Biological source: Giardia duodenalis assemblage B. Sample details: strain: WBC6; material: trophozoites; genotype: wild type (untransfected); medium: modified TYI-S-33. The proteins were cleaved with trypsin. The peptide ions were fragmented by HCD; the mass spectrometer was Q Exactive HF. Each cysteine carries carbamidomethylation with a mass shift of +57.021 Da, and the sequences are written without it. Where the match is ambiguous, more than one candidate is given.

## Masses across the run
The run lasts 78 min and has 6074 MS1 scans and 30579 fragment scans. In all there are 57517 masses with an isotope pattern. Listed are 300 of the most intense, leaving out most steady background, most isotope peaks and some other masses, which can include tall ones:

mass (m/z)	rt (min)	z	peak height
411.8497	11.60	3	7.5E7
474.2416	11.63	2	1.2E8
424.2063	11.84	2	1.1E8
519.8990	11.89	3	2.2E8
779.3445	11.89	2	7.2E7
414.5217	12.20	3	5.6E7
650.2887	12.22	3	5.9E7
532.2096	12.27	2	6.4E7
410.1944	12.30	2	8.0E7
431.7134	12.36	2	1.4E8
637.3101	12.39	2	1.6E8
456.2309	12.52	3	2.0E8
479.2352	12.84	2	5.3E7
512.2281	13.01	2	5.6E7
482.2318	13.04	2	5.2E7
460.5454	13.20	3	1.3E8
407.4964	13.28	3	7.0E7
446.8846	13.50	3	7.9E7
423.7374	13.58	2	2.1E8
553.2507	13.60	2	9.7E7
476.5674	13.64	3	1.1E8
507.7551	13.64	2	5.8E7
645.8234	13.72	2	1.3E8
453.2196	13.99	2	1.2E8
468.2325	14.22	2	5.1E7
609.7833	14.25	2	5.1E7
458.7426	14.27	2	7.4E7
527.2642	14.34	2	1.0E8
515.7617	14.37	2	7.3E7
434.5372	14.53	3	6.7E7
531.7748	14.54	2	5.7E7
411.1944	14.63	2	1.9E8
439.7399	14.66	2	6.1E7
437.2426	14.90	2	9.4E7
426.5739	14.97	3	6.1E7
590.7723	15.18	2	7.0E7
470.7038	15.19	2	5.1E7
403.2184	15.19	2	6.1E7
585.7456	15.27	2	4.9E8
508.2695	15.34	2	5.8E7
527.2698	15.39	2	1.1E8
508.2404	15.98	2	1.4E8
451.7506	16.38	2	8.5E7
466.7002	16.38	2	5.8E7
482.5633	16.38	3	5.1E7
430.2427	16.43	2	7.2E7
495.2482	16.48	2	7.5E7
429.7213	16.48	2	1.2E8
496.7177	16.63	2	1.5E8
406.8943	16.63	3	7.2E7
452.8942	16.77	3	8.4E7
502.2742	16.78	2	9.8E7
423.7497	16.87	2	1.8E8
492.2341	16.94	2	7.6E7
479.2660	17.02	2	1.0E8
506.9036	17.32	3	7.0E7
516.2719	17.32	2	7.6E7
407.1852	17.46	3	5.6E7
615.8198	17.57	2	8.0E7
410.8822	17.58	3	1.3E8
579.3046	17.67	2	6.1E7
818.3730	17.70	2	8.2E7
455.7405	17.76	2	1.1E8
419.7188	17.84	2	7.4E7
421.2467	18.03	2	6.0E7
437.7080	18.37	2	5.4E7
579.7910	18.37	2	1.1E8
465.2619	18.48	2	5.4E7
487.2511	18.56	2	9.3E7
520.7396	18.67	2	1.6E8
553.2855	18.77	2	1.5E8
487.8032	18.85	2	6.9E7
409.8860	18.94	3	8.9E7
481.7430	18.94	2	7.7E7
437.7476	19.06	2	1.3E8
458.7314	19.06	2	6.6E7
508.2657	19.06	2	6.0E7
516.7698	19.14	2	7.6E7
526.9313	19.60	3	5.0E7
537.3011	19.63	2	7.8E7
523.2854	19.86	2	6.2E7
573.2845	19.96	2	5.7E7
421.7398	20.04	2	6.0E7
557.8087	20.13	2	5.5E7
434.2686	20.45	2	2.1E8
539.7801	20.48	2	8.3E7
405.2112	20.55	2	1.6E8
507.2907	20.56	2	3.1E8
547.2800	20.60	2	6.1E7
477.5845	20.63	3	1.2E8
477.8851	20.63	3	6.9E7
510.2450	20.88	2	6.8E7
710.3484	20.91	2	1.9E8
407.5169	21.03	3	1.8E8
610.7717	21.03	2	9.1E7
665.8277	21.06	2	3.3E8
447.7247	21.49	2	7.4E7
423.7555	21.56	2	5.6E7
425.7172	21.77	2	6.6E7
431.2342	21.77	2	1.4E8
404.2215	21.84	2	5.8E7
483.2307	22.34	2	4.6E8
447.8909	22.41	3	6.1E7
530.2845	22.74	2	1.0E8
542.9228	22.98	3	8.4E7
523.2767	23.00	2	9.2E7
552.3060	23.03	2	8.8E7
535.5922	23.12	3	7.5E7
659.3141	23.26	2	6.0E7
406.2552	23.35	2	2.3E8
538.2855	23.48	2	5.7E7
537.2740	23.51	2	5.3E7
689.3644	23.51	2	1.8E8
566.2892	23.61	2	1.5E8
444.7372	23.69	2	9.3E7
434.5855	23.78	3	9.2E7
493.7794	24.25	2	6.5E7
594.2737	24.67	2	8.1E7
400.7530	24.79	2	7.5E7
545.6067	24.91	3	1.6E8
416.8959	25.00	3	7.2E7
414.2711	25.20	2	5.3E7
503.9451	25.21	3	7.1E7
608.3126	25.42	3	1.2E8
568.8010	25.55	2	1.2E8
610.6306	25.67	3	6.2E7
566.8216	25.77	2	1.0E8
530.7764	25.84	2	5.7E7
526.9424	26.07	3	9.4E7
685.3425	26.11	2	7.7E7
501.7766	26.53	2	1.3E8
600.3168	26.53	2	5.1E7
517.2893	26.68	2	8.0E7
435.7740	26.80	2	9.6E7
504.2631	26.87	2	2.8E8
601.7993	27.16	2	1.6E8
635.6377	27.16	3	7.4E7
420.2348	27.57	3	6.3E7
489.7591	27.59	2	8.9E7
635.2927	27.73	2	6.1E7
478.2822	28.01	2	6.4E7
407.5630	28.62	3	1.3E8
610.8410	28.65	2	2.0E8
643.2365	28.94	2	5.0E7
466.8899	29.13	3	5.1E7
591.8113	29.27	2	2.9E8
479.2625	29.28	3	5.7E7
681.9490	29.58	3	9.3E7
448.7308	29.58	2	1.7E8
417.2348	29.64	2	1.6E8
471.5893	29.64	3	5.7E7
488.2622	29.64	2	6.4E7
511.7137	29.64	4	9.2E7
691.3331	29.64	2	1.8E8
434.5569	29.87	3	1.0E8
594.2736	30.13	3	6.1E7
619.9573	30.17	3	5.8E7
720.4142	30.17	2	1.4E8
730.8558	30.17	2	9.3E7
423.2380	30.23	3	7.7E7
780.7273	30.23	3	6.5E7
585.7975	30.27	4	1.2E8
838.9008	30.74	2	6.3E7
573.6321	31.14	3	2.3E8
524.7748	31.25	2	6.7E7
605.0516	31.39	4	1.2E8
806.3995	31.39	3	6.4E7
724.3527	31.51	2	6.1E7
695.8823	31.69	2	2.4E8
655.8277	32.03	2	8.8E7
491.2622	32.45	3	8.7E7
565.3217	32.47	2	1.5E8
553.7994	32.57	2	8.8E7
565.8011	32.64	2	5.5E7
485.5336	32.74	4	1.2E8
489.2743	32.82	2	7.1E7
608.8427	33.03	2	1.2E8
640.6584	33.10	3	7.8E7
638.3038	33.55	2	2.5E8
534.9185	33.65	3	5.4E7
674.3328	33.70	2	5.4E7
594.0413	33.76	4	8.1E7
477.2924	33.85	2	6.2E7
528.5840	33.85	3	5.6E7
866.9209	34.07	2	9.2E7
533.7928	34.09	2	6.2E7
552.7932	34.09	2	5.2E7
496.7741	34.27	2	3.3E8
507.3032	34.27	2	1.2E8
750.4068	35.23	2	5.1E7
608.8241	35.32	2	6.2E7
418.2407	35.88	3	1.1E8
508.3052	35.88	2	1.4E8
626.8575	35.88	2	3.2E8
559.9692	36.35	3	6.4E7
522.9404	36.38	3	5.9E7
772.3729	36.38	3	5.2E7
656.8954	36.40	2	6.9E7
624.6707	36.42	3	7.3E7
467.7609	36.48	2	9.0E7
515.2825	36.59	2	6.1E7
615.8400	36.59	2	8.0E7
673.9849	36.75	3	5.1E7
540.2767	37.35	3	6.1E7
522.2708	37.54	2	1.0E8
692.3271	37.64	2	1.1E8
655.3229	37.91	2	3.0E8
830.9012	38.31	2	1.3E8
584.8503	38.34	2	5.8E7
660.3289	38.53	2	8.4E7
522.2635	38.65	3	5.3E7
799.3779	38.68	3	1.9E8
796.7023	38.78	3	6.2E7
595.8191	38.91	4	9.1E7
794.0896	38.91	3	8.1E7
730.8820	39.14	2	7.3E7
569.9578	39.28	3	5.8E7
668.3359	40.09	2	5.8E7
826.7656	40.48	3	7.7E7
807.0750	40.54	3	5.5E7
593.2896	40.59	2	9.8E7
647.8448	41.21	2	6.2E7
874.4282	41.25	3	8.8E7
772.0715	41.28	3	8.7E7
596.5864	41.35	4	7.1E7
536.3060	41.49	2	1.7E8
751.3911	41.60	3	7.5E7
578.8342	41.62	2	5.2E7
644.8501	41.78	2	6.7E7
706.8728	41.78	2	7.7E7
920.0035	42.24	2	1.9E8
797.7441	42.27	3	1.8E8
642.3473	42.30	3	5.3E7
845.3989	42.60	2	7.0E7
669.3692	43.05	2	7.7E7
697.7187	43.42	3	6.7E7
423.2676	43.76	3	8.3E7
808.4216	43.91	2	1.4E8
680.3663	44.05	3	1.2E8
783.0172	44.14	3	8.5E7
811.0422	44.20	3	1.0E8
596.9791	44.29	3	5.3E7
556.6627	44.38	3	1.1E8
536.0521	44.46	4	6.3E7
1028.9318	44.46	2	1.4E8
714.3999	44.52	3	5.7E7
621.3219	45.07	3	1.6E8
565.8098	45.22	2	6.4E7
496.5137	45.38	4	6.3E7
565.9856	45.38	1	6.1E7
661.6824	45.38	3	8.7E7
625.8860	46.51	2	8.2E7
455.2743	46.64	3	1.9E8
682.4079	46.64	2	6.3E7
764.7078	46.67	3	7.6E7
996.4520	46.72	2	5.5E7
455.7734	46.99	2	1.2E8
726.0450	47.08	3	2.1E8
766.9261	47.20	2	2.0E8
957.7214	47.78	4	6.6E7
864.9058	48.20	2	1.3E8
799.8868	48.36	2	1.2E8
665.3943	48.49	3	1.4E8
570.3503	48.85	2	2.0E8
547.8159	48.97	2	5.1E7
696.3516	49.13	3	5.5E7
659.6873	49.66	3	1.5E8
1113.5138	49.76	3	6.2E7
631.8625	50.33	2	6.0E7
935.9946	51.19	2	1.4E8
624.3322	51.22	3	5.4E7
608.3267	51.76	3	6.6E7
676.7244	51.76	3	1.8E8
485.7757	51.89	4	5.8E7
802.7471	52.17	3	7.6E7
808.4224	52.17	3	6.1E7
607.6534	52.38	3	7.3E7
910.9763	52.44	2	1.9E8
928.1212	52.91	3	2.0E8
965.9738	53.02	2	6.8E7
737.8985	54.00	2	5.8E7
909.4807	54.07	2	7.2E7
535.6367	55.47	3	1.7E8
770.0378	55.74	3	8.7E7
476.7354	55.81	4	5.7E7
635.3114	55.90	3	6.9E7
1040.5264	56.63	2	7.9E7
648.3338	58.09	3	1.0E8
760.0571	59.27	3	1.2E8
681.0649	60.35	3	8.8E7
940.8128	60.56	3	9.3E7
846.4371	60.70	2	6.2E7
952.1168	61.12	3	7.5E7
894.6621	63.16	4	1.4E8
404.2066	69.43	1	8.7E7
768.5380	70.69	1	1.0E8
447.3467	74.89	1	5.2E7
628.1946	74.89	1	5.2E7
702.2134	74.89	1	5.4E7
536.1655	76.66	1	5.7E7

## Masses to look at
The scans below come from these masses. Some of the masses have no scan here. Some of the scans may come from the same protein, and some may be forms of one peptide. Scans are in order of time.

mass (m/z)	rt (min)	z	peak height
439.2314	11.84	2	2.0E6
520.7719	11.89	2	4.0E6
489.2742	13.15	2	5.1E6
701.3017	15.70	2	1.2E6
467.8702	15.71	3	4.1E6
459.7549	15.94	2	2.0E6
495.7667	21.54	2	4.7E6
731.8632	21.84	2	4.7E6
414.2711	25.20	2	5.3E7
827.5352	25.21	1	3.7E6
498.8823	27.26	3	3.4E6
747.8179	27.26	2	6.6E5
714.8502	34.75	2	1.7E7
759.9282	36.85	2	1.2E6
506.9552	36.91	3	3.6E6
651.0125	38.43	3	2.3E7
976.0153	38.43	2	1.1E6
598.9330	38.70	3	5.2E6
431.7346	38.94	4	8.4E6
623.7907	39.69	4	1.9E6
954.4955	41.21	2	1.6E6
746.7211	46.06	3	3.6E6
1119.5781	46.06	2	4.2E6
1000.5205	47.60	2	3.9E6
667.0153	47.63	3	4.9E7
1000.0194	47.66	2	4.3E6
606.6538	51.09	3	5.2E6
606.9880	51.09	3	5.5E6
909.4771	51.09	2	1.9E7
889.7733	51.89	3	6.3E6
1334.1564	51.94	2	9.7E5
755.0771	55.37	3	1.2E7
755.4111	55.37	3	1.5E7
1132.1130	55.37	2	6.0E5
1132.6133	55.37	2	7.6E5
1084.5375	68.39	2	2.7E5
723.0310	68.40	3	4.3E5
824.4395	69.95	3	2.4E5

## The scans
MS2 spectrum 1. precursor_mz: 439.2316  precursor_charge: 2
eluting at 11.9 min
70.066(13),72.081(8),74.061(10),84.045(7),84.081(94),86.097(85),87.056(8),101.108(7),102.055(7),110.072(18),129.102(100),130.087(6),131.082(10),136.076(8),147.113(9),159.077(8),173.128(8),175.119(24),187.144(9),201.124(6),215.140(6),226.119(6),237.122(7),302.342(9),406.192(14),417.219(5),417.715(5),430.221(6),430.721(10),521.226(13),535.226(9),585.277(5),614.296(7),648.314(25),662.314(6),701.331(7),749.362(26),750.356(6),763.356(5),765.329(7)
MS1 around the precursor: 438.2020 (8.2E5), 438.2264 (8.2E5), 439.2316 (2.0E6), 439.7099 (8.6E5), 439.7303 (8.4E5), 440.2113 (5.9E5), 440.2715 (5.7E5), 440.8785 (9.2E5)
Peak labels:
imm(T) 74.061
imm(E-H2O) 84.045
imm(K-NH3) 84.081
imm(L/I) 86.097
a1 101.108
imm(E) 102.055
y1 175.119
parent-NH3^2 430.721
y4 535.226
y5 648.314
y6 749.362
Putative peptide: KTLEACR [confident]

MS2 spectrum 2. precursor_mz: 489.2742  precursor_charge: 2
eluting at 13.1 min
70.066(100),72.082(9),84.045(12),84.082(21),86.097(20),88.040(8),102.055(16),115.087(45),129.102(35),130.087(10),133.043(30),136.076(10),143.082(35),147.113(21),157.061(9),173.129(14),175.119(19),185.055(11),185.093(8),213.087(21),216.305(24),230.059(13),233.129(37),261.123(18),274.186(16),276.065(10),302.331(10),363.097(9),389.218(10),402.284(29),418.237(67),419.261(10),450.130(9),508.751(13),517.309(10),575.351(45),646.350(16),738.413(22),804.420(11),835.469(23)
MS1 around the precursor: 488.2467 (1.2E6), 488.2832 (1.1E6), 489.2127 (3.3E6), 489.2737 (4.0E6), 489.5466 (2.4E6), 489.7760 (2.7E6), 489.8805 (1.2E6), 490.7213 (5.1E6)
Peak labels:
imm(P) 70.066
imm(V) 72.082
imm(K-NH3) 84.082
a2 115.087
y1-H2O 129.102
y1-NH3 130.087
imm(Y) 136.076
b2 143.082
y1 147.113
PY-CO internal 233.129
PY internal 261.123
y8^2 418.237
y4 419.261
y6 575.351
y7 738.413
y8 835.469
Putative peptide: AAPYGVGSKK [confident]

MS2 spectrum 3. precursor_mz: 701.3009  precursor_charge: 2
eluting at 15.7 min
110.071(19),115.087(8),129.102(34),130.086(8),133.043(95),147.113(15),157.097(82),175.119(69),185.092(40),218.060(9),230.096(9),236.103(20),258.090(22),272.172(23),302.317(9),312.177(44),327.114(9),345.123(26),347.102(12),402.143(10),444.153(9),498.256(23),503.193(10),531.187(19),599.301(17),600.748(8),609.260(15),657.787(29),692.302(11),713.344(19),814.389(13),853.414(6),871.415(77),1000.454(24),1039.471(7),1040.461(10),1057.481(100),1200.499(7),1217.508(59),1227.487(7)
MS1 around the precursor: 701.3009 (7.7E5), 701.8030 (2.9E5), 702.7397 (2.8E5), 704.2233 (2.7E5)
Peak labels:
imm(H) 110.071
imm(C(cam)) 133.043
a2 157.097
y1 175.119
b2 185.092
CG internal 218.060
PC-CO internal 230.096
PC internal 258.090
y2 312.177
b3-H2O 327.114
b3 345.123
CGE internal 347.102
b4 402.143
PCGE internal 444.153
y3 498.256
a5 503.193
b5 531.187
y4 599.301
y10-NH3^2 600.748
y10^2 609.260
y11^2 657.787
parent-H2O^2 692.302
y5 713.344
y6 814.389
y7-H2O 853.414
y7 871.415
y8 1000.454
y9-H2O 1039.471
y9-NH3 1040.461
y9 1057.481
y10 1217.508
b11 1227.487
Putative peptide: SPCGEGTNTWHR [confident]

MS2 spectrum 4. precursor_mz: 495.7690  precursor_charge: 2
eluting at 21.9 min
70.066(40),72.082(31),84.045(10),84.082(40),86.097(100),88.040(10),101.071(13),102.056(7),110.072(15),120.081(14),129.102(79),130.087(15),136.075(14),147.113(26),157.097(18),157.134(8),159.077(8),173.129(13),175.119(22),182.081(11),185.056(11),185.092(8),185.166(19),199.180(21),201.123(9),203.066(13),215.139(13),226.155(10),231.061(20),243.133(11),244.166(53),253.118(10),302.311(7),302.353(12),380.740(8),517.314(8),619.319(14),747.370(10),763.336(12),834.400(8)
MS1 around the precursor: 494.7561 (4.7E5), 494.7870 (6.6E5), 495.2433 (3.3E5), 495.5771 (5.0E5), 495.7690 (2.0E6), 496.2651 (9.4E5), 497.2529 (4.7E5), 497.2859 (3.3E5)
Peak labels:
imm(P) 70.066
imm(K-NH3) 84.082
imm(L/I) 86.097
a1 88.040
imm(F) 120.081
y1-H2O 129.102
y1-NH3 130.087
y1 147.113
a2 203.066
y2-H2O 226.155
b2 231.061
y2 244.166
y7^2 380.740
b7 747.370
Putative peptide: DDAGKFIPK [fairly confident]

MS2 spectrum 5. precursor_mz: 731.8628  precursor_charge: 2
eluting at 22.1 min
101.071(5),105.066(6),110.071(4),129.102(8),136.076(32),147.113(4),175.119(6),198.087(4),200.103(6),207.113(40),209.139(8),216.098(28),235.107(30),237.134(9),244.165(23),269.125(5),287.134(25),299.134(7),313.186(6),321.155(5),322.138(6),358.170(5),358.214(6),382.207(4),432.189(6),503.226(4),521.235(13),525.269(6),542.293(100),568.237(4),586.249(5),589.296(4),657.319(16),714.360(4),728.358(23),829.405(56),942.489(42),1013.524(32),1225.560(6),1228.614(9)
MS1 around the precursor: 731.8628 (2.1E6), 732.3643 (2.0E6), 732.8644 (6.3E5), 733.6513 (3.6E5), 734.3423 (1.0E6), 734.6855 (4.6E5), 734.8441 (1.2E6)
Peak labels:
imm(Q) 101.071
y1-H2O 129.102
imm(Y) 136.076
y1 147.113
SQ-H2O internal 198.087
QA internal 200.103
a2 207.113
SQ internal 216.098
b2 235.107
y2 244.165
SQA-H2O internal 269.125
SQA internal 287.134
PSN internal 299.134
QAL internal 313.186
b3 322.138
b4-H2O 432.189
b5-H2O 503.226
b5 521.235
y5-NH3 525.269
y5 542.293
y6 657.319
y7 728.358
y8 829.405
y9 942.489
y10 1013.524
y12 1228.614
Putative peptide: AYSQALTADPSNPK [confident]

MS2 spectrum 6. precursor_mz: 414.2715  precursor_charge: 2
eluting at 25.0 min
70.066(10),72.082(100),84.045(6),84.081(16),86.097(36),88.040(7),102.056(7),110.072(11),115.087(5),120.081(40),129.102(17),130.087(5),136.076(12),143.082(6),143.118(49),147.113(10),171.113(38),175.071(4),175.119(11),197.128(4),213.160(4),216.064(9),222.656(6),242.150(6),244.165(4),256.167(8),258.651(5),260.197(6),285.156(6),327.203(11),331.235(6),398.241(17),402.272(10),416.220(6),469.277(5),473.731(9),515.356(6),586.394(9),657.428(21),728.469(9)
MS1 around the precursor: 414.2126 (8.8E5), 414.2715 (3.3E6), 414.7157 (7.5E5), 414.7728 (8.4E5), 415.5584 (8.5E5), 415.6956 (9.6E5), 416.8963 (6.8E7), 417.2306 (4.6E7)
Peak labels:
imm(V) 72.082
imm(K-NH3) 84.081
imm(L/I) 86.097
AA-CO internal 115.087
y1-H2O 129.102
y1-NH3 130.087
AA internal 143.082
a2 143.118
y1 147.113
b2 171.113
b3 242.150
AAI internal 256.167
y2 260.197
AAAI internal 327.203
y3 331.235
y4 402.272
y5 515.356
y6 586.394
y7 657.428
y8 728.469
Putative peptide: VAAAIAAIK [confident]

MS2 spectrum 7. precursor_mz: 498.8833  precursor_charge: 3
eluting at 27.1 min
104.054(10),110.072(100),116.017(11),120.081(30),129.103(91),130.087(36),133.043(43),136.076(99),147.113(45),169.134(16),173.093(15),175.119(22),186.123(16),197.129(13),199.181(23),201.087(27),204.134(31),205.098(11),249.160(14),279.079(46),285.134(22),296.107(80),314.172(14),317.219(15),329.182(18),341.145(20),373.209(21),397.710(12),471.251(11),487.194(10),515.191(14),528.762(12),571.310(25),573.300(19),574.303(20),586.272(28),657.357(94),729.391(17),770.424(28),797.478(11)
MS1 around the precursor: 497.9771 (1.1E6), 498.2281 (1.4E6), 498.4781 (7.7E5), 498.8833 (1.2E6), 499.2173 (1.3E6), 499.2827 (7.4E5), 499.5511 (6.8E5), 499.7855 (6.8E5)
Peak labels:
imm(H) 110.072
imm(F) 120.081
y1-H2O 129.103
y1-NH3 130.087
a1 133.043
imm(Y) 136.076
y1 147.113
y2-H2O 186.123
y2 204.134
FH internal 285.134
a2 296.107
y3 317.219
y6^2 329.182
PNE internal 341.145
y7^2 397.710
y8^2 471.251
DDFH internal 515.191
y9^2 528.762
y10^2 586.272
y6 657.357
Putative peptide: CYDDFHPNELGK [confident]

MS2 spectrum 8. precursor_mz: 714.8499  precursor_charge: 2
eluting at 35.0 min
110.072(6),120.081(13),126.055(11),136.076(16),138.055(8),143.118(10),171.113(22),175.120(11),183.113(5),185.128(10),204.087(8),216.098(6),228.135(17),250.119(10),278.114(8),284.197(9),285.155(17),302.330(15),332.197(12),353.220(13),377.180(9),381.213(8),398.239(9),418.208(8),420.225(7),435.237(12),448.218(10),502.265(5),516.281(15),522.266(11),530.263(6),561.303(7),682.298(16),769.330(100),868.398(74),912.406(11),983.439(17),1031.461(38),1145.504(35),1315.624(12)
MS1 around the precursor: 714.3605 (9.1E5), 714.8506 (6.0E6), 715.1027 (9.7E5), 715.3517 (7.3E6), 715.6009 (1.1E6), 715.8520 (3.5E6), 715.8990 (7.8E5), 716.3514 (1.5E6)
Peak labels:
imm(Y) 136.076
a2 143.118
b2 171.113
y1 175.120
LN internal 228.135
NY-CO internal 250.119
NY internal 278.114
b3 284.197
GLN internal 285.155
NYV internal 377.180
b4-NH3 381.213
b4 398.239
y3-NH3 418.208
y3 435.237
GLNY internal 448.218
y4 522.266
b5 561.303
y5 682.298
y6 769.330
y7 868.398
y8 1031.461
y9 1145.504
Putative peptide: IGLNYVSCSPYR [confident]

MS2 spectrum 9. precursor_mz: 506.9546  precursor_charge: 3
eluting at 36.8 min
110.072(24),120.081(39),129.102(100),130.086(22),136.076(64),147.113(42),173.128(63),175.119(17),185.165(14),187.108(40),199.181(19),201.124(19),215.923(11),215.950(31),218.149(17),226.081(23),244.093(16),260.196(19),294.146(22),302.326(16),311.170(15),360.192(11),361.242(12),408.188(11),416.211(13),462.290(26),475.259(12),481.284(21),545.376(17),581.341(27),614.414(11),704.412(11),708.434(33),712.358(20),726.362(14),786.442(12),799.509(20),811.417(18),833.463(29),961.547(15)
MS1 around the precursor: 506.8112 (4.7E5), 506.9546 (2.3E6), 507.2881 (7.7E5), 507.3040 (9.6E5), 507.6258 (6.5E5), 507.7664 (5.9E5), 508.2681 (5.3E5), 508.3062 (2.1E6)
Peak labels:
y1-H2O 129.102
y1-NH3 130.086
imm(Y) 136.076
y1 147.113
y2-NH3 201.124
y2 218.149
y5 545.376
y6 708.434
b7 712.358
b8 811.417
Putative peptide: KPLDNGSVYTLLAK [fairly confident]
Likely interfering peptide: ENISLKEELTTLK (3+, m/z 506.62): b2 244.093, y2 260.196, y3 361.242, y4 462.290, y6 704.412, y7 833.463

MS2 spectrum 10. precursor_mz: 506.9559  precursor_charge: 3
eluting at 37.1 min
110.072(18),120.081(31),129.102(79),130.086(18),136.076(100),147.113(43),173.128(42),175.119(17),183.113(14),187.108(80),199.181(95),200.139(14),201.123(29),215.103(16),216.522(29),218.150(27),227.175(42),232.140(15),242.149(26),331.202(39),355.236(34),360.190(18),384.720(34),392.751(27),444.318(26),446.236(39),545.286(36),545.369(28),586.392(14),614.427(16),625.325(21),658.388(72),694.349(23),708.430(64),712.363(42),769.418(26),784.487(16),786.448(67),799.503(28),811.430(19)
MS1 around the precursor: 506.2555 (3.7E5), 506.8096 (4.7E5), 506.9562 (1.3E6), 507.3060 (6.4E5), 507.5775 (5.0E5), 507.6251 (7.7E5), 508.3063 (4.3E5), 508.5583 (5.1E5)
Same precursor as scan 9 and at about the same time. Recurring here: scan 9's b7, b8, y1, y2, y5 and y6.
Peak labels:
y1-H2O 129.102
y1-NH3 130.086
imm(Y) 136.076
y1 147.113
y2-H2O 200.139
y2-NH3 201.123
y2 218.150
y4 444.318
y5 545.369
b6 625.325
b7-H2O 694.349
y6 708.430
b7 712.363
b8 811.430
Putative peptide: KPLDNGSVYTLLAK [confident]

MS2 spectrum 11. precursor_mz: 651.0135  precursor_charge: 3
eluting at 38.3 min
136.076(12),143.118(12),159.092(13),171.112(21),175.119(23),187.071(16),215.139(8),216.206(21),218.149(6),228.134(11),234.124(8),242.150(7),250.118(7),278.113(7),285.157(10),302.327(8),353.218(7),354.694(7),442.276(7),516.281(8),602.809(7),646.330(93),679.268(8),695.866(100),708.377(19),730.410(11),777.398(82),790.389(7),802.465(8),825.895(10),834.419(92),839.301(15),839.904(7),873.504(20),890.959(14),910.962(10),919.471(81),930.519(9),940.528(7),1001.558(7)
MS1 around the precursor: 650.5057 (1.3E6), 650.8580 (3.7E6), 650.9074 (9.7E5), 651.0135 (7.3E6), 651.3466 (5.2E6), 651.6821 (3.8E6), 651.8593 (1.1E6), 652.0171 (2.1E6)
Peak labels:
imm(Y) 136.076
a2 143.118
b2 171.112
y1 175.119
LN internal 228.134
NY-CO internal 250.118
NY internal 278.113
GLN internal 285.157
y4 442.276
y10^2 602.809
y11^2 646.330
y12^2 695.866
y13^2 777.398
y14^2 834.419
y15^2 890.959
y16-NH3^2 910.962
y16^2 919.471
y8-NH3 940.528
Putative peptide: IGLNYVSCSPYRVPVAR [confident]

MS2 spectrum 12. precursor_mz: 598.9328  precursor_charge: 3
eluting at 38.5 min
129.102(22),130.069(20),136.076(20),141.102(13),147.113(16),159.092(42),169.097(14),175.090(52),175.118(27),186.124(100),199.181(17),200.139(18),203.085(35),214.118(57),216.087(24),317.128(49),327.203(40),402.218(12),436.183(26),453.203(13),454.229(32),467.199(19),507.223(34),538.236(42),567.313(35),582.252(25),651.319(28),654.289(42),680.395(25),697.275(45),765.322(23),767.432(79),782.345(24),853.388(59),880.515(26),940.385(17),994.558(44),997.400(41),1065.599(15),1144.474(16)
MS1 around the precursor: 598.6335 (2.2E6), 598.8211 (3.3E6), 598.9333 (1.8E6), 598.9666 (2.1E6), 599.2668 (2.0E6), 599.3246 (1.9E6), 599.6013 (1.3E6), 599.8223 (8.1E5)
Peak labels:
imm(Y) 136.076
imm(W) 159.092
y1 175.118
y3-NH3 436.183
y3 453.203
b4 467.199
b5 538.236
y4 582.252
b6 651.319
y5 697.275
y7 940.385
y8 997.400
y9 1144.474
Putative peptide: SHQNALFGGWDEYDR [confident]

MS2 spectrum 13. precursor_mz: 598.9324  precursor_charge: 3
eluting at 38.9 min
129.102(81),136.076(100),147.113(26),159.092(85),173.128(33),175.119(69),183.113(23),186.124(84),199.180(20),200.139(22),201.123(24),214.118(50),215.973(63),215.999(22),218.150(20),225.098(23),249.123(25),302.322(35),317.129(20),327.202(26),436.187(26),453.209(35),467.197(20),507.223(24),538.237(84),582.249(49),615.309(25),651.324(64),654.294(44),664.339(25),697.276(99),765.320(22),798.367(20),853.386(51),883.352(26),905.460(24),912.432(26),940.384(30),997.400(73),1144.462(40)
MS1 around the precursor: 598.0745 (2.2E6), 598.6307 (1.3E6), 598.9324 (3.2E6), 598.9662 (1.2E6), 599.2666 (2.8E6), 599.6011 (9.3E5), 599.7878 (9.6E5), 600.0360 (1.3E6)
Same precursor as scan 12 and at about the same time. Shared peaks include that scan's b6, y1, y3, y4, y5, y7, y8 and y9.
Peak labels:
imm(Y) 136.076
imm(W) 159.092
y1 175.119
b2 225.098
y3-NH3 436.187
y3 453.209
b4 467.197
b5 538.237
y4 582.249
b6 651.324
y5 697.276
y6 883.352
b9 912.432
y7 940.384
y8 997.400
y9 1144.462
Putative peptide: SHQNALFGGWDEYDR [confident]

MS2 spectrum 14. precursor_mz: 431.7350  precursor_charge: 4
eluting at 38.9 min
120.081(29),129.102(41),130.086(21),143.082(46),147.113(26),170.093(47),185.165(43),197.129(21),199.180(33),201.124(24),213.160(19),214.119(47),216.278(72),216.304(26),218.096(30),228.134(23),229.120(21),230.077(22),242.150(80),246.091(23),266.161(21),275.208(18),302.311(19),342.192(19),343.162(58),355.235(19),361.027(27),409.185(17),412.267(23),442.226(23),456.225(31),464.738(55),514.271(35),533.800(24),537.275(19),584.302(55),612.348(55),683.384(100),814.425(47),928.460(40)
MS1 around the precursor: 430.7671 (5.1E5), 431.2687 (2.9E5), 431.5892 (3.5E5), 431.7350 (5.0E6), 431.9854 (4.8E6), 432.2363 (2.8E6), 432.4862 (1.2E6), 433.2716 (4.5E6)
Peak labels:
y1-H2O 129.102
y1-NH3 130.086
b2 143.082
y1 147.113
VI-CO internal 185.165
DL-CO internal 201.124
VI internal 213.160
VN internal 214.119
NM-CO internal 218.096
IN internal 228.134
DL internal 229.120
ND internal 230.077
b3 242.150
NM internal 246.091
HK internal 266.161
y2 275.208
y6^2 342.192
IND internal 343.162
b4 355.235
AAEH internal 409.185
y3 412.267
y8-NH3^2 456.225
y8^2 464.738
y9^2 514.271
b6 584.302
y5 612.348
y6 683.384
y7 814.425
y8 928.460
Putative peptide: AAVINDLVNMAAEHKK [confident]

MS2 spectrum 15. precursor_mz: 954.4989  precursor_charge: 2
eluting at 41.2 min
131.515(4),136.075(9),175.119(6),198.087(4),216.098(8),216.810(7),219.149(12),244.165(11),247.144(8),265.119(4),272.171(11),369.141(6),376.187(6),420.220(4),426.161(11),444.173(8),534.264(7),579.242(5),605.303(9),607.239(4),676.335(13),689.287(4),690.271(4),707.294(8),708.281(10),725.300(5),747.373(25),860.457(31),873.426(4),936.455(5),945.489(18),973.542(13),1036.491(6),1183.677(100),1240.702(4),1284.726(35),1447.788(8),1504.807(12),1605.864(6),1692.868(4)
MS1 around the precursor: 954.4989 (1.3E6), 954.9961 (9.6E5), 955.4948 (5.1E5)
Peak labels:
imm(Y) 136.075
y1 175.119
b2-H2O 198.087
b2 216.098
YT internal 265.119
y4 420.220
b5-NH3 444.173
y5 534.264
y6 605.303
b6-NH3 607.239
y7 676.335
b7-H2O 707.294
b7-NH3 708.281
y8 747.373
y9 860.457
parent-H2O^2 945.489
y10 973.542
y12 1183.677
y13 1284.726
y14 1447.788
y15 1504.807
y16 1605.864
Putative peptide: QSSTGYTPLIIAAANGSTR [confident]

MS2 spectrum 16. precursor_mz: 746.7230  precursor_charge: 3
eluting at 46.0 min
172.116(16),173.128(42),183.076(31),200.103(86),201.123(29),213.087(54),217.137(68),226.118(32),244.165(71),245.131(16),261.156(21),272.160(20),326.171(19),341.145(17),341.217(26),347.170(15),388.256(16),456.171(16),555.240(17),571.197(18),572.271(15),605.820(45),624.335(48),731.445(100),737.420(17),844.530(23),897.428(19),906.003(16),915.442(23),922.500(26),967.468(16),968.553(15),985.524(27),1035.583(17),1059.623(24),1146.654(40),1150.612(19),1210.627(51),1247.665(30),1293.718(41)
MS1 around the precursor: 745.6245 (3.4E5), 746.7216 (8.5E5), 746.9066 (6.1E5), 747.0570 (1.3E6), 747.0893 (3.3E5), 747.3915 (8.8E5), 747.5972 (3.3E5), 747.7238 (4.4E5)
Peak labels:
y2 244.165
PQD internal 341.145
PQDD internal 456.171
b6-NH3 555.240
PQDDD internal 571.197
b6 572.271
y11^2 605.820
b9-H2O 897.428
b9 915.442
y9 985.524
y11 1210.627
Putative peptide: IGATDNITEIPQDDDLVALPK [fairly confident]
Likely interfering peptide: MLPDINALTYVNK (2+, m/z 746.40): b2 245.131, y2 261.156, y5 624.335, y6 737.420, y8 922.500, y9 1035.583, y10 1150.612, y11 1247.665

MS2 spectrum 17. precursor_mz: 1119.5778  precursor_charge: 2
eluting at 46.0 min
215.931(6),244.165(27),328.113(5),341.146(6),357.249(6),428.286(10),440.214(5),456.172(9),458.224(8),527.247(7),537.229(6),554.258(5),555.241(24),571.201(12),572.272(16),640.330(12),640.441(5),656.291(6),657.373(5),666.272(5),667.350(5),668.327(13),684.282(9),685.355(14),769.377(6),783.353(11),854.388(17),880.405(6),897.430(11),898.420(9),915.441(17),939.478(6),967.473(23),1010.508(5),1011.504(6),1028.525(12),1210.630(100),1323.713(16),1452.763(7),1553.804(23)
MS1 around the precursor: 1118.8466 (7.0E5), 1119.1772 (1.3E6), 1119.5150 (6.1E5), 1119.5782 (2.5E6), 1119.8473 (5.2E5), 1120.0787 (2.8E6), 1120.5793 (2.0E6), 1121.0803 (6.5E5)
Same neutral mass as scan 16, at another charge and at about the same time. The peaks in common include scan 16's b6, b9, y2 and y11.
Peak labels:
y2 244.165
PQD internal 341.146
y3 357.249
y4 428.286
b5-H2O 440.214
PQDD internal 456.172
b5 458.224
b6-H2O 554.258
b6-NH3 555.241
PQDDD internal 571.201
b6 572.272
y6 640.441
b7-NH3 668.327
PQDDDL internal 684.282
b7 685.355
b8-NH3 769.377
b9-H2O 897.430
b9-NH3 898.420
b9 915.441
y17-H2O^2 939.478
b10-H2O 1010.508
b10-NH3 1011.504
b10 1028.525
y11 1210.630
y12 1323.713
y13 1452.763
y14 1553.804
Putative peptide: IGATDNITEIPQDDDLVALPK [confident]

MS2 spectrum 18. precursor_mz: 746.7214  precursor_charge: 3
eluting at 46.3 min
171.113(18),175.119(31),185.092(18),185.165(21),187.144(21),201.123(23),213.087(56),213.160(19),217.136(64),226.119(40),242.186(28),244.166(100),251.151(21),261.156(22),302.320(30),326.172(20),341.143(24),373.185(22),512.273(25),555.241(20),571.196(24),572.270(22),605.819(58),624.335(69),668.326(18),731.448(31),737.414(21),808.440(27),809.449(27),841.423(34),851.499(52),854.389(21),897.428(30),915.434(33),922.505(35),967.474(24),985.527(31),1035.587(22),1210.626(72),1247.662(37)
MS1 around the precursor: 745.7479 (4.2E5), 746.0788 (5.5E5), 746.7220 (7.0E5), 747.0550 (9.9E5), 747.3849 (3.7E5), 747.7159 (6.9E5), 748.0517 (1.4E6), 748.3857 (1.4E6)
Same neutral mass as scan 17, at another charge and at about the same time. The peaks in common include that scan's b6, b9, y2 and y11.
Peak labels:
b2 171.113
y2 244.166
PQD internal 341.143
b6-NH3 555.241
PQDDD internal 571.196
b6 572.270
y11^2 605.819
b7-NH3 668.326
b9-H2O 897.428
b9 915.434
y9 985.527
y11 1210.626
Putative peptide: IGATDNITEIPQDDDLVALPK [fairly confident]

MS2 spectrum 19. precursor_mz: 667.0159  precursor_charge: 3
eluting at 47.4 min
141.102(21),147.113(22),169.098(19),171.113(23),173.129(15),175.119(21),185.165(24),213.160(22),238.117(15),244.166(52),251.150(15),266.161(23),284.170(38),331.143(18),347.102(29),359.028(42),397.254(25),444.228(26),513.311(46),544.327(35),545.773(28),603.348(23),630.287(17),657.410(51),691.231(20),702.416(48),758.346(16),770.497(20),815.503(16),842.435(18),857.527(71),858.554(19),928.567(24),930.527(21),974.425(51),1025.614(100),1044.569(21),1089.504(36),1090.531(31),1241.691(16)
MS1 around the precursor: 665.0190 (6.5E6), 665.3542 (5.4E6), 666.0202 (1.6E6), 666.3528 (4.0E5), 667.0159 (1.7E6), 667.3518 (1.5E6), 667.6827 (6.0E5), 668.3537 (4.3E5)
Peak labels:
PA-CO internal 141.102
y1 147.113
PA internal 169.098
b2 171.113
LH internal 251.150
y2-H2O 266.161
y2 284.170
GIC internal 331.143
CGE internal 347.102
y3 397.254
b4 444.228
y9^2 513.311
y4 544.327
b6 630.287
y5 657.410
b7 758.346
y6 770.497
y7 857.527
y8 928.567
b9 974.425
y9 1025.614
y11 1241.691
Putative peptide: IGICGEQTDPASILFLHK [confident]
Likely interfering peptide: AAFNDIVVELSR (2+, m/z 667.36): y1 175.119, y5 603.348, y6 702.416, y7 815.503, y8 930.527, y9 1044.569

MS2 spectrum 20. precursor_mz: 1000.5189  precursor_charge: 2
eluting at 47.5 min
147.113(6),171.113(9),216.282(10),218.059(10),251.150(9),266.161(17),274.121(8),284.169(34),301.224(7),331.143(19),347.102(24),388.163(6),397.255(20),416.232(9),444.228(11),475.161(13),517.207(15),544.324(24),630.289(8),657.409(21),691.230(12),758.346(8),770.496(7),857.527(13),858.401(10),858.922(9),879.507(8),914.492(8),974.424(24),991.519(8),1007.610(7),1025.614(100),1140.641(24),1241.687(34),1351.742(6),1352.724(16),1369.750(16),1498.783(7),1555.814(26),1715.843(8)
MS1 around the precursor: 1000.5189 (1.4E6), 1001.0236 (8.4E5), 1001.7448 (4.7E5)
Peak labels:
y1 147.113
b2 171.113
CG internal 218.059
LH internal 251.150
y2-H2O 266.161
IC internal 274.121
y2 284.169
GIC internal 331.143
CGE internal 347.102
GICG internal 388.163
y3 397.255
a4 416.232
b4 444.228
CGEQ internal 475.161
y4 544.324
b6 630.289
y5 657.409
b7 758.346
y6 770.496
y7 857.527
b9 974.424
y9-H2O 1007.610
y9 1025.614
y10 1140.641
y11 1241.687
y12-H2O 1351.742
y12-NH3 1352.724
y12 1369.750
y13 1498.783
y14 1555.814
Putative peptide: IGICGEQTDPASILFLHK at M+1 [confident]

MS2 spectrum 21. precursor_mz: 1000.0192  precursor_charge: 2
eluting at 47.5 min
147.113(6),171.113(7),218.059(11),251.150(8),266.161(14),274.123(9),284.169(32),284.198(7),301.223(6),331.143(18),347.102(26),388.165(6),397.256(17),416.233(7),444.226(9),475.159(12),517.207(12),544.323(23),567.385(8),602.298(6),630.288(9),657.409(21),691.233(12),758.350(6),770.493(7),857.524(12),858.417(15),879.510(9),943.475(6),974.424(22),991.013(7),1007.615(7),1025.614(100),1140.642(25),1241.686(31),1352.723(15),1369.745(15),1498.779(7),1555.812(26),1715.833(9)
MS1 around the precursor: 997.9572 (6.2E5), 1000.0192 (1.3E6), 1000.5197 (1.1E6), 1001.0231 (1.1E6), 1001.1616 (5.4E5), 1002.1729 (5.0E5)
Same neutral mass as scan 19, at another charge and at about the same time. The peaks in common include that scan's y2, y3, y4, y5, y6, y7, y9 and y11.
Peak labels:
y1 147.113
b2 171.113
CG internal 218.059
LH internal 251.150
y2-H2O 266.161
IC internal 274.123
y2 284.169
b3 284.198
GIC internal 331.143
CGE internal 347.102
GICG internal 388.165
y3 397.256
a4 416.233
b4 444.226
CGEQ internal 475.159
y4 544.323
a6 602.298
b6 630.288
y5 657.409
b7 758.350
y6 770.493
y7 857.524
y15^2 858.417
y17^2 943.475
b9 974.424
parent-H2O^2 991.013
y9 1025.614
y10 1140.642
y11 1241.686
y12-NH3 1352.723
y12 1369.745
y13 1498.779
y14 1555.812
Putative peptide: IGICGEQTDPASILFLHK [confident]

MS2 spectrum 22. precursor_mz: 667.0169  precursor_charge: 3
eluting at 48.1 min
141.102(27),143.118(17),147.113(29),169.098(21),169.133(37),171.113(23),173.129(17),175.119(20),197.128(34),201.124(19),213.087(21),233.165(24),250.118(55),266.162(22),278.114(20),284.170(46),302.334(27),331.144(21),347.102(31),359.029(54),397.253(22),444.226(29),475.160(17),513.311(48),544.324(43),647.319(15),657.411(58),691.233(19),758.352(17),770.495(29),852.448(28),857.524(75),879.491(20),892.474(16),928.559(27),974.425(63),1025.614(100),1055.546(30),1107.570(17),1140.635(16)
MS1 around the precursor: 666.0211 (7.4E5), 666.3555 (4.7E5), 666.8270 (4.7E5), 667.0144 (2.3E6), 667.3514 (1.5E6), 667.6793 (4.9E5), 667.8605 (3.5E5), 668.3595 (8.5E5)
Same precursor as scan 19. Recurring here: that scan's y3, y4, y5, y6, y7, y8, y9 and y9^2.
Peak labels:
PA-CO internal 141.102
a2 143.118
y1 147.113
PA internal 169.098
b2 171.113
SI-CO internal 173.129
SI internal 201.124
DP internal 213.087
y2-H2O 266.162
y2 284.170
GIC internal 331.144
CGE internal 347.102
y3 397.253
b4 444.226
CGEQ internal 475.160
y9^2 513.311
y4 544.324
y5 657.411
b7 758.352
y6 770.495
y7 857.524
y8 928.559
b9 974.425
y9 1025.614
y10 1140.635
Putative peptide: IGICGEQTDPASILFLHK [confident]

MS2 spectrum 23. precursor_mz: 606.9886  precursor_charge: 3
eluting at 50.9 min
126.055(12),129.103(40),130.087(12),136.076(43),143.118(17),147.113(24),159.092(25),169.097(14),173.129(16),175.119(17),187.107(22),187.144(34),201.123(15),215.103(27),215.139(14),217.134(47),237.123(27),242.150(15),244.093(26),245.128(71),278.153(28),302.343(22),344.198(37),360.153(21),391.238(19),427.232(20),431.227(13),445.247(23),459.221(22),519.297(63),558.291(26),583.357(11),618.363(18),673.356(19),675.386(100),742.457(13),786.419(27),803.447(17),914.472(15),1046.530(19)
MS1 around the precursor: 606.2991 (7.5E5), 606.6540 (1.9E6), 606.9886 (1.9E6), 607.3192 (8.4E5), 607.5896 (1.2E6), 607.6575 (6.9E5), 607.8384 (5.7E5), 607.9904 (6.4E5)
Peak labels:
y1-H2O 129.103
y1-NH3 130.087
y1 147.113
VT-CO internal 173.129
a2 187.107
TL-CO internal 187.144
VT internal 201.123
b2 215.103
TL internal 215.139
PF-CO internal 217.134
GAL internal 242.150
DQ internal 244.093
PF internal 245.128
y2 278.153
PFV internal 344.198
DPF internal 360.153
y3 391.238
a4 431.227
y4-NH3 445.247
b4 459.221
y5 519.297
b5 558.291
y6 618.363
PFVTLD internal 673.356
y7 675.386
y8-NH3 786.419
y8 803.447
y9-NH3 914.472
y10 1046.530
Putative peptide: VDPFVTLDQQGVGALMK at M+1 [confident]

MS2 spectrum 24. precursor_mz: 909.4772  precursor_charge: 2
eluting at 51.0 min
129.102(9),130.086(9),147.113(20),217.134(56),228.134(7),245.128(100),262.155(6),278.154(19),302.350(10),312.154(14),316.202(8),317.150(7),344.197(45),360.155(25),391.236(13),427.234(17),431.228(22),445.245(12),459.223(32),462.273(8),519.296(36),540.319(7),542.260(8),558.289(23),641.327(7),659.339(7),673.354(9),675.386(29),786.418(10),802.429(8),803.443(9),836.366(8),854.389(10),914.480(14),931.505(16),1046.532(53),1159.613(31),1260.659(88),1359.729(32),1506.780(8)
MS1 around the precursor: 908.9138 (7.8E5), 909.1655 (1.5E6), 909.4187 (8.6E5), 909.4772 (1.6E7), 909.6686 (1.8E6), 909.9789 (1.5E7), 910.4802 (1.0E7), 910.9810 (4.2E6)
Peak labels:
y1-H2O 129.102
y1-NH3 130.086
y1 147.113
PF-CO internal 217.134
VGA internal 228.134
PF internal 245.128
y2 278.154
b3 312.154
PFV internal 344.197
DPF internal 360.155
y3 391.236
a4 431.228
y4-NH3 445.245
b4 459.223
y4 462.273
y5 519.296
b5 558.289
b6-H2O 641.327
b6 659.339
PFVTLD internal 673.354
y7 675.386
y8-NH3 786.418
y15^2 802.429
y8 803.443
y9-NH3 914.480
y9 931.505
y10 1046.532
y11 1159.613
y12 1260.659
y13 1359.729
Putative peptide: VDPFVTLDQQGVGALMK [confident]

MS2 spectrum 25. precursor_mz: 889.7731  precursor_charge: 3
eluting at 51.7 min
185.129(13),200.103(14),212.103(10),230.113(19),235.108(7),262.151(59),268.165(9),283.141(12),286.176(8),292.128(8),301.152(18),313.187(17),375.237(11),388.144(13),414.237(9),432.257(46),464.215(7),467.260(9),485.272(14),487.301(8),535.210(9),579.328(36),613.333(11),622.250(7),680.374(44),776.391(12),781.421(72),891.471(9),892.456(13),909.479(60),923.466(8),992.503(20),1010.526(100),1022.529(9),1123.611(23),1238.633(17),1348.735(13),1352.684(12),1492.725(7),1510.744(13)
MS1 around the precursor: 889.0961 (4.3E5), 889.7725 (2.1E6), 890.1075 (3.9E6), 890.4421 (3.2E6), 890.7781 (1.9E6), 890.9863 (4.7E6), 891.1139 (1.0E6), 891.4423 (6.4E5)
Peak labels:
b2 185.129
AQ internal 200.103
QT-H2O internal 212.103
QT internal 230.113
FS internal 235.108
y2 262.151
AQT-H2O internal 283.141
QY internal 292.128
AQT internal 301.152
b3 313.187
y3 375.237
GTND internal 388.144
b4 414.237
y4 432.257
TAQY internal 464.215
b5-H2O 467.260
b5 485.272
y5 579.328
b6 613.333
y6 680.374
b7 776.391
y7 781.421
y8-H2O 891.471
y8-NH3 892.456
y8 909.479
b8 923.466
y9 1010.526
y10 1123.611
y11 1238.633
y12 1352.684
y14-H2O 1492.725
y14 1510.744
Putative peptide: IAQTAQYFSFGTNDLTQTTFGISR [confident]

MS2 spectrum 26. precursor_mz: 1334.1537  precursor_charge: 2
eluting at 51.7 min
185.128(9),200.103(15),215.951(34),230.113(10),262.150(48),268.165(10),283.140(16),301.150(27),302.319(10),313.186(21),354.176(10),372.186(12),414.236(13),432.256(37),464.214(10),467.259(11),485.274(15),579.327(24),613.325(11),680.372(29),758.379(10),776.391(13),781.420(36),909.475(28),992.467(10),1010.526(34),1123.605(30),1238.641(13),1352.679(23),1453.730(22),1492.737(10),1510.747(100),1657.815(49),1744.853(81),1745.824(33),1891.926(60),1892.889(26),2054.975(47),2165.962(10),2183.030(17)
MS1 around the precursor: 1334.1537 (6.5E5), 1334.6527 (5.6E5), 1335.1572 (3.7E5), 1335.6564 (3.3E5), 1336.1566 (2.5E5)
The same neutral mass as scan 25, at another charge and at about the same time. The peaks in common include scan 25's y6, y7, y8, y9, y10, y11, y12 and y14.
Peak labels:
b2 185.128
AQ internal 200.103
QT internal 230.113
y2 262.150
AQT-H2O internal 283.140
AQT internal 301.150
b3 313.186
AQTA internal 372.186
b4 414.236
y4 432.256
TAQY internal 464.214
b5-H2O 467.259
b5 485.274
y5 579.327
b6 613.325
y6 680.372
b7-H2O 758.379
b7 776.391
y7 781.420
y8 909.475
b9-H2O 992.467
y9 1010.526
y10 1123.605
y11 1238.641
y12 1352.679
y13 1453.730
y14-H2O 1492.737
y14 1510.747
b15 1657.815
y16 1744.853
y17 1891.926
y18 2054.975
y19 2183.030
Putative peptide: IAQTAQYFSFGTNDLTQTTFGISR [confident]

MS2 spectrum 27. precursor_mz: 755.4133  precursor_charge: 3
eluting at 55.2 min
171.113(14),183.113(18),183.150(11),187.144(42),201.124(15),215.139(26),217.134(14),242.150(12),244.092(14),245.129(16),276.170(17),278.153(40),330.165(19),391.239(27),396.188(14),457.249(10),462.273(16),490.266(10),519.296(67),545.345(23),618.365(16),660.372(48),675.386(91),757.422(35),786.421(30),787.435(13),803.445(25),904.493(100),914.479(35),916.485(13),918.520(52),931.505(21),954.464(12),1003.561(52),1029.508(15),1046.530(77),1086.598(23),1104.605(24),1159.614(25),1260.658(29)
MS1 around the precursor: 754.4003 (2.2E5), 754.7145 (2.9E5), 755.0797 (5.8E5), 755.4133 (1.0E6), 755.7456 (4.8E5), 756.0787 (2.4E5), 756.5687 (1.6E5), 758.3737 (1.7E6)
Peak labels:
b2 171.113
VT-H2O internal 183.113
TL-CO internal 187.144
VT internal 201.124
TL internal 215.139
PF-CO internal 217.134
GAL internal 242.150
DQ internal 244.092
PF internal 245.129
FK internal 276.170
y2 278.153
TLD internal 330.165
y3 391.239
y4 462.273
FKVD internal 490.266
y5 519.296
b5 545.345
y6 618.365
b6 660.372
y7 675.386
b7 757.422
y8-NH3 786.421
y8 803.445
b8 904.493
y9-NH3 914.479
y9 931.505
b9 1003.561
y10-NH3 1029.508
y10 1046.530
b10-H2O 1086.598
b10 1104.605
y11 1159.614
y12 1260.658
Putative peptide: GIFKVDPFVTLDQQGVGALMK at M+1 [confident]

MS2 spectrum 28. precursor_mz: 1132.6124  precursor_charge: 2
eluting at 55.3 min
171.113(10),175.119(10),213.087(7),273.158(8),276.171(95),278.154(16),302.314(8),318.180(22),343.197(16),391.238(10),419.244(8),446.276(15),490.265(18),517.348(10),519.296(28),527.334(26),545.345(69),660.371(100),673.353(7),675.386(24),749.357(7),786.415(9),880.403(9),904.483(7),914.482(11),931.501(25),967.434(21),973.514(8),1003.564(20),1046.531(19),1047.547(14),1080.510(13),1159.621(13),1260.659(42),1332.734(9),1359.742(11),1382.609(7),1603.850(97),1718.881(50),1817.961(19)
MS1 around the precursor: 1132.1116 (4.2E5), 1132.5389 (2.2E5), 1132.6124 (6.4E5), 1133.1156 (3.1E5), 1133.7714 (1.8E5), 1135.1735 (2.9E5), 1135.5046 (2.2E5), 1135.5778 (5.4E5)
Peak labels:
b2 171.113
DP internal 213.087
FK internal 276.171
y2 278.154
b3 318.180
KVD internal 343.197
y3 391.238
b4 446.276
FKVD internal 490.265
a5 517.348
y5 519.296
b5-H2O 527.334
b5 545.345
b6 660.371
PFVTLD internal 673.353
y7 675.386
y8-NH3 786.415
b8 904.483
y9-NH3 914.482
y9 931.501
y18^2 973.514
b9 1003.564
y10 1046.531
y11 1159.621
y12 1260.659
b12 1332.734
y13 1359.742
y15 1603.850
y16 1718.881
y17 1817.961
Putative peptide: GIFKVDPFVTLDQQGVGALMK at M+1 [confident]

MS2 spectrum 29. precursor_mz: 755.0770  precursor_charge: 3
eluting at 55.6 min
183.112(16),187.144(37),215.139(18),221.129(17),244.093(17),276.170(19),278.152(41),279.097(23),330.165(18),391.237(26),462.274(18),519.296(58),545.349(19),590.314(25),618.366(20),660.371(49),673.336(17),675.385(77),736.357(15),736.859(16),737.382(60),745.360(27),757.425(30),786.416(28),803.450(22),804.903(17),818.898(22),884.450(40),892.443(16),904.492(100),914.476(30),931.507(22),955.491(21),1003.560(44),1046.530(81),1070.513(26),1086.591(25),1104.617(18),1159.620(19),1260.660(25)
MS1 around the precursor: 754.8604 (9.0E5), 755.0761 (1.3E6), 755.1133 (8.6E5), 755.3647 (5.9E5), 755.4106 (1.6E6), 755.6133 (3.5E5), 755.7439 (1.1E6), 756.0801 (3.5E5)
Relative to scan 24, the neutral mass is about 445.27 Da heavier. Shared peaks include that scan's y4, y5, y7, y8, y9, y10, y11 and y12. Shifted by that mass: scan 24's b3 to 757.425 (b7 here), b4 to 904.492 (b8 here), b5 to 1003.560 (b9 here), b6 to 1104.617 (b10 here).
Peak labels:
TL-CO internal 187.144
TL internal 215.139
DQ internal 244.093
FK internal 276.170
y2 278.152
TLD internal 330.165
y3 391.237
y4 462.274
y5 519.296
b5 545.349
y6 618.366
b6 660.371
y7 675.385
b7 757.425
y8-NH3 786.416
y8 803.450
b8 904.492
y9-NH3 914.476
y9 931.507
b9 1003.560
y10 1046.530
b10-H2O 1086.591
b10 1104.617
y11 1159.620
y12 1260.660
Putative peptide: GIFKVDPFVTLDQQGVGALMK [confident]

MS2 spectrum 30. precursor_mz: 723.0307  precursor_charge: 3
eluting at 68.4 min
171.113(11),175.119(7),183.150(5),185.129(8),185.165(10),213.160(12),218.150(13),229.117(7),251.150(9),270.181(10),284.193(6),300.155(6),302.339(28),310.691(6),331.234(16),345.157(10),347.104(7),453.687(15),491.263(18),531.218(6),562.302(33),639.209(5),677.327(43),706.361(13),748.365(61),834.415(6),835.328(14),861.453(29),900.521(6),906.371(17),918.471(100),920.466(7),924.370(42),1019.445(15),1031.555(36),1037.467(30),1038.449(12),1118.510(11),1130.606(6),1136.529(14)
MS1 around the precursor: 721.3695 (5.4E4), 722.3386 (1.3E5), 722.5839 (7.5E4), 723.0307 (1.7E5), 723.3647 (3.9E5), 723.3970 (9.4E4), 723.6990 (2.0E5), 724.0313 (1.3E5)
Peak labels:
LG internal 171.113
AL internal 185.129
LV-CO internal 185.165
LV internal 213.160
y2 218.150
DL internal 229.117
VLG internal 270.181
IAD internal 300.155
y3 331.234
ACL internal 345.157
DAC internal 347.104
y4 491.263
y5 562.302
b6 639.209
y6 677.327
y7 748.365
b8-H2O 835.328
y8 861.453
b9-H2O 906.371
y9 918.471
b9 924.370
b10-H2O 1019.445
y10 1031.555
b10 1037.467
b11-H2O 1118.510
b11 1136.529
Putative peptide: MGYGDDLTALVLGIADACLAK [confident]

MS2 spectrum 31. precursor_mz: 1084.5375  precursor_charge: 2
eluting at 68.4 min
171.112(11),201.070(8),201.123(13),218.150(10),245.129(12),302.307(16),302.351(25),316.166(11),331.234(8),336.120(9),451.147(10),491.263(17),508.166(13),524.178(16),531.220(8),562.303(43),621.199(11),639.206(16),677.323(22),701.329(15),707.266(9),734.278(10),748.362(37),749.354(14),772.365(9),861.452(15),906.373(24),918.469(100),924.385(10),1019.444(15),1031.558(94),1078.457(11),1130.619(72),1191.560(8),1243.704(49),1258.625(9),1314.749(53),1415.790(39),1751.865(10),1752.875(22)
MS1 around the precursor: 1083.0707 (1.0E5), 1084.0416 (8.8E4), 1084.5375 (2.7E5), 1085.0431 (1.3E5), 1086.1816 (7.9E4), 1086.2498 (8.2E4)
Peak labels:
LG internal 171.112
y2-NH3 201.123
y2 218.150
y3 331.234
YGD internal 336.120
YGDD internal 451.147
y4 491.263
b5 524.178
y5 562.303
b6-H2O 621.199
b6 639.206
y6 677.323
b7-H2O 734.278
y7 748.362
y8 861.452
b9-H2O 906.373
y9 918.469
b9 924.385
b10-H2O 1019.444
y10 1031.558
y11 1130.619
y12 1243.704
y13 1314.749
y14 1415.790
Putative peptide: MGYGDDLTALVLGIADACLAK at M+1 [confident]

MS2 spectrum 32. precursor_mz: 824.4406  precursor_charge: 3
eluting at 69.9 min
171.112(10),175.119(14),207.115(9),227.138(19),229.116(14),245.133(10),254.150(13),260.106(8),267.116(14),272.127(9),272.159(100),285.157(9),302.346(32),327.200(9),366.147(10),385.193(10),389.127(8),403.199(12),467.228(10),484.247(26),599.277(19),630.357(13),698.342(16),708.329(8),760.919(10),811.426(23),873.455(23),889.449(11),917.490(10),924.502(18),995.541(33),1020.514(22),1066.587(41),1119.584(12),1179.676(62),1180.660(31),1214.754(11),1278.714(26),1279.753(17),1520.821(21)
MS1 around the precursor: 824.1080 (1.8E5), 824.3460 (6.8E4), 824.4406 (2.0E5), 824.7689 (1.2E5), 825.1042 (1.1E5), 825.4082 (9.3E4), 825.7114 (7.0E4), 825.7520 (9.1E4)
Peak labels:
LG internal 171.112
b3-H2O 254.150
b3 272.159
MYA internal 366.147
b4-H2O 385.193
b4 403.199
y4-NH3 467.228
y4 484.247
y5 599.277
y6 698.342
b7 708.329
y15^2 760.919
y7 811.426
y17-NH3^2 873.455
y18^2 917.490
y8 924.502
y9 995.541
y10 1066.587
y11 1179.676
y12 1278.714
y15 1520.821
Putative peptide: SALMYAAELGNAVLAALLVDHEAK at M+1 [confident]

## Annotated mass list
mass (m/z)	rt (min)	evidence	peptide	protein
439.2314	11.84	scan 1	KTLEACR	-
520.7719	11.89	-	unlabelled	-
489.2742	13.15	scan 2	AAPYGVGSKK	-
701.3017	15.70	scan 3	SPCGEGTNTWHR	-
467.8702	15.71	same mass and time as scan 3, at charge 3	SPCGEGTNTWHR	-
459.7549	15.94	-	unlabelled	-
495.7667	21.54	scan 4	DDAGKFIPK	Pyruvate, phosphate dikinase (A0A132NZX6)
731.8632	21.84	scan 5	AYSQALTADPSNPK	-
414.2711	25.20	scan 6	VAAAIAAIK	Pyruvate, phosphate dikinase (A0A132NZX6)
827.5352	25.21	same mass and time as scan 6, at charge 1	VAAAIAAIK	Pyruvate, phosphate dikinase (A0A132NZX6)
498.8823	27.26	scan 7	CYDDFHPNELGK	-
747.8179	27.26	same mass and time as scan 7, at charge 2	CYDDFHPNELGK	-
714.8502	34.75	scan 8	IGLNYVSCSPYR	Pyruvate, phosphate dikinase (A0A132NZX6)
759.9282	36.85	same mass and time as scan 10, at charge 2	KPLDNGSVYTLLAK	-
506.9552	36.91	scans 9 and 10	KPLDNGSVYTLLAK	-
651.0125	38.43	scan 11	IGLNYVSCSPYRVPVAR	Pyruvate, phosphate dikinase (A0A132NZX6)
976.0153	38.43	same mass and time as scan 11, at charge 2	IGLNYVSCSPYRVPVAR	Pyruvate, phosphate dikinase (A0A132NZX6)
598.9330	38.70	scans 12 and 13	SHQNALFGGWDEYDR	-
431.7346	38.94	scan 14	AAVINDLVNMAAEHKK	-
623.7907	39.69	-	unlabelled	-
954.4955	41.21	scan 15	QSSTGYTPLIIAAANGSTR	-
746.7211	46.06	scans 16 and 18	IGATDNITEIPQDDDLVALPK	-
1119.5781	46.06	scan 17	IGATDNITEIPQDDDLVALPK	-
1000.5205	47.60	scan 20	IGICGEQTDPASILFLHK at M+1	Pyruvate, phosphate dikinase (A0A132NZX6)
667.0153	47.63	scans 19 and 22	IGICGEQTDPASILFLHK	Pyruvate, phosphate dikinase (A0A132NZX6)
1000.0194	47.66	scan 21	IGICGEQTDPASILFLHK	Pyruvate, phosphate dikinase (A0A132NZX6)
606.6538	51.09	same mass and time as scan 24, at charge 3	VDPFVTLDQQGVGALMK	Pyruvate, phosphate dikinase (A0A132NZX6)
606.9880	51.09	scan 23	VDPFVTLDQQGVGALMK at M+1	Pyruvate, phosphate dikinase (A0A132NZX6)
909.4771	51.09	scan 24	VDPFVTLDQQGVGALMK	Pyruvate, phosphate dikinase (A0A132NZX6)
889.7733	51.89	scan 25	IAQTAQYFSFGTNDLTQTTFGISR	Pyruvate, phosphate dikinase (A0A132NZX6)
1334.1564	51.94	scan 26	IAQTAQYFSFGTNDLTQTTFGISR	Pyruvate, phosphate dikinase (A0A132NZX6)
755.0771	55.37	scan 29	GIFKVDPFVTLDQQGVGALMK	Pyruvate, phosphate dikinase (A0A132NZX6)
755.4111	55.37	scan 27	GIFKVDPFVTLDQQGVGALMK at M+1	Pyruvate, phosphate dikinase (A0A132NZX6)
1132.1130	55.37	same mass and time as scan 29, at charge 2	GIFKVDPFVTLDQQGVGALMK	Pyruvate, phosphate dikinase (A0A132NZX6)
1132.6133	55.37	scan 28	GIFKVDPFVTLDQQGVGALMK at M+1	Pyruvate, phosphate dikinase (A0A132NZX6)
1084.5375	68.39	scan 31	MGYGDDLTALVLGIADACLAK at M+1	-
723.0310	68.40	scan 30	MGYGDDLTALVLGIADACLAK	-
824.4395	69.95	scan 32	SALMYAAELGNAVLAALLVDHEAK at M+1	-

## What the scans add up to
- Scans 4, 6, 8, 11, 19, 20, 21, 22, 23, 24, 25, 26, 27, 28 and 29: 8 peptides of Pyruvate, phosphate dikinase (QR46_0698, A0A132NZX6). These scans cover residues 764-796, 801-821 and 836-879 of its 884 residues.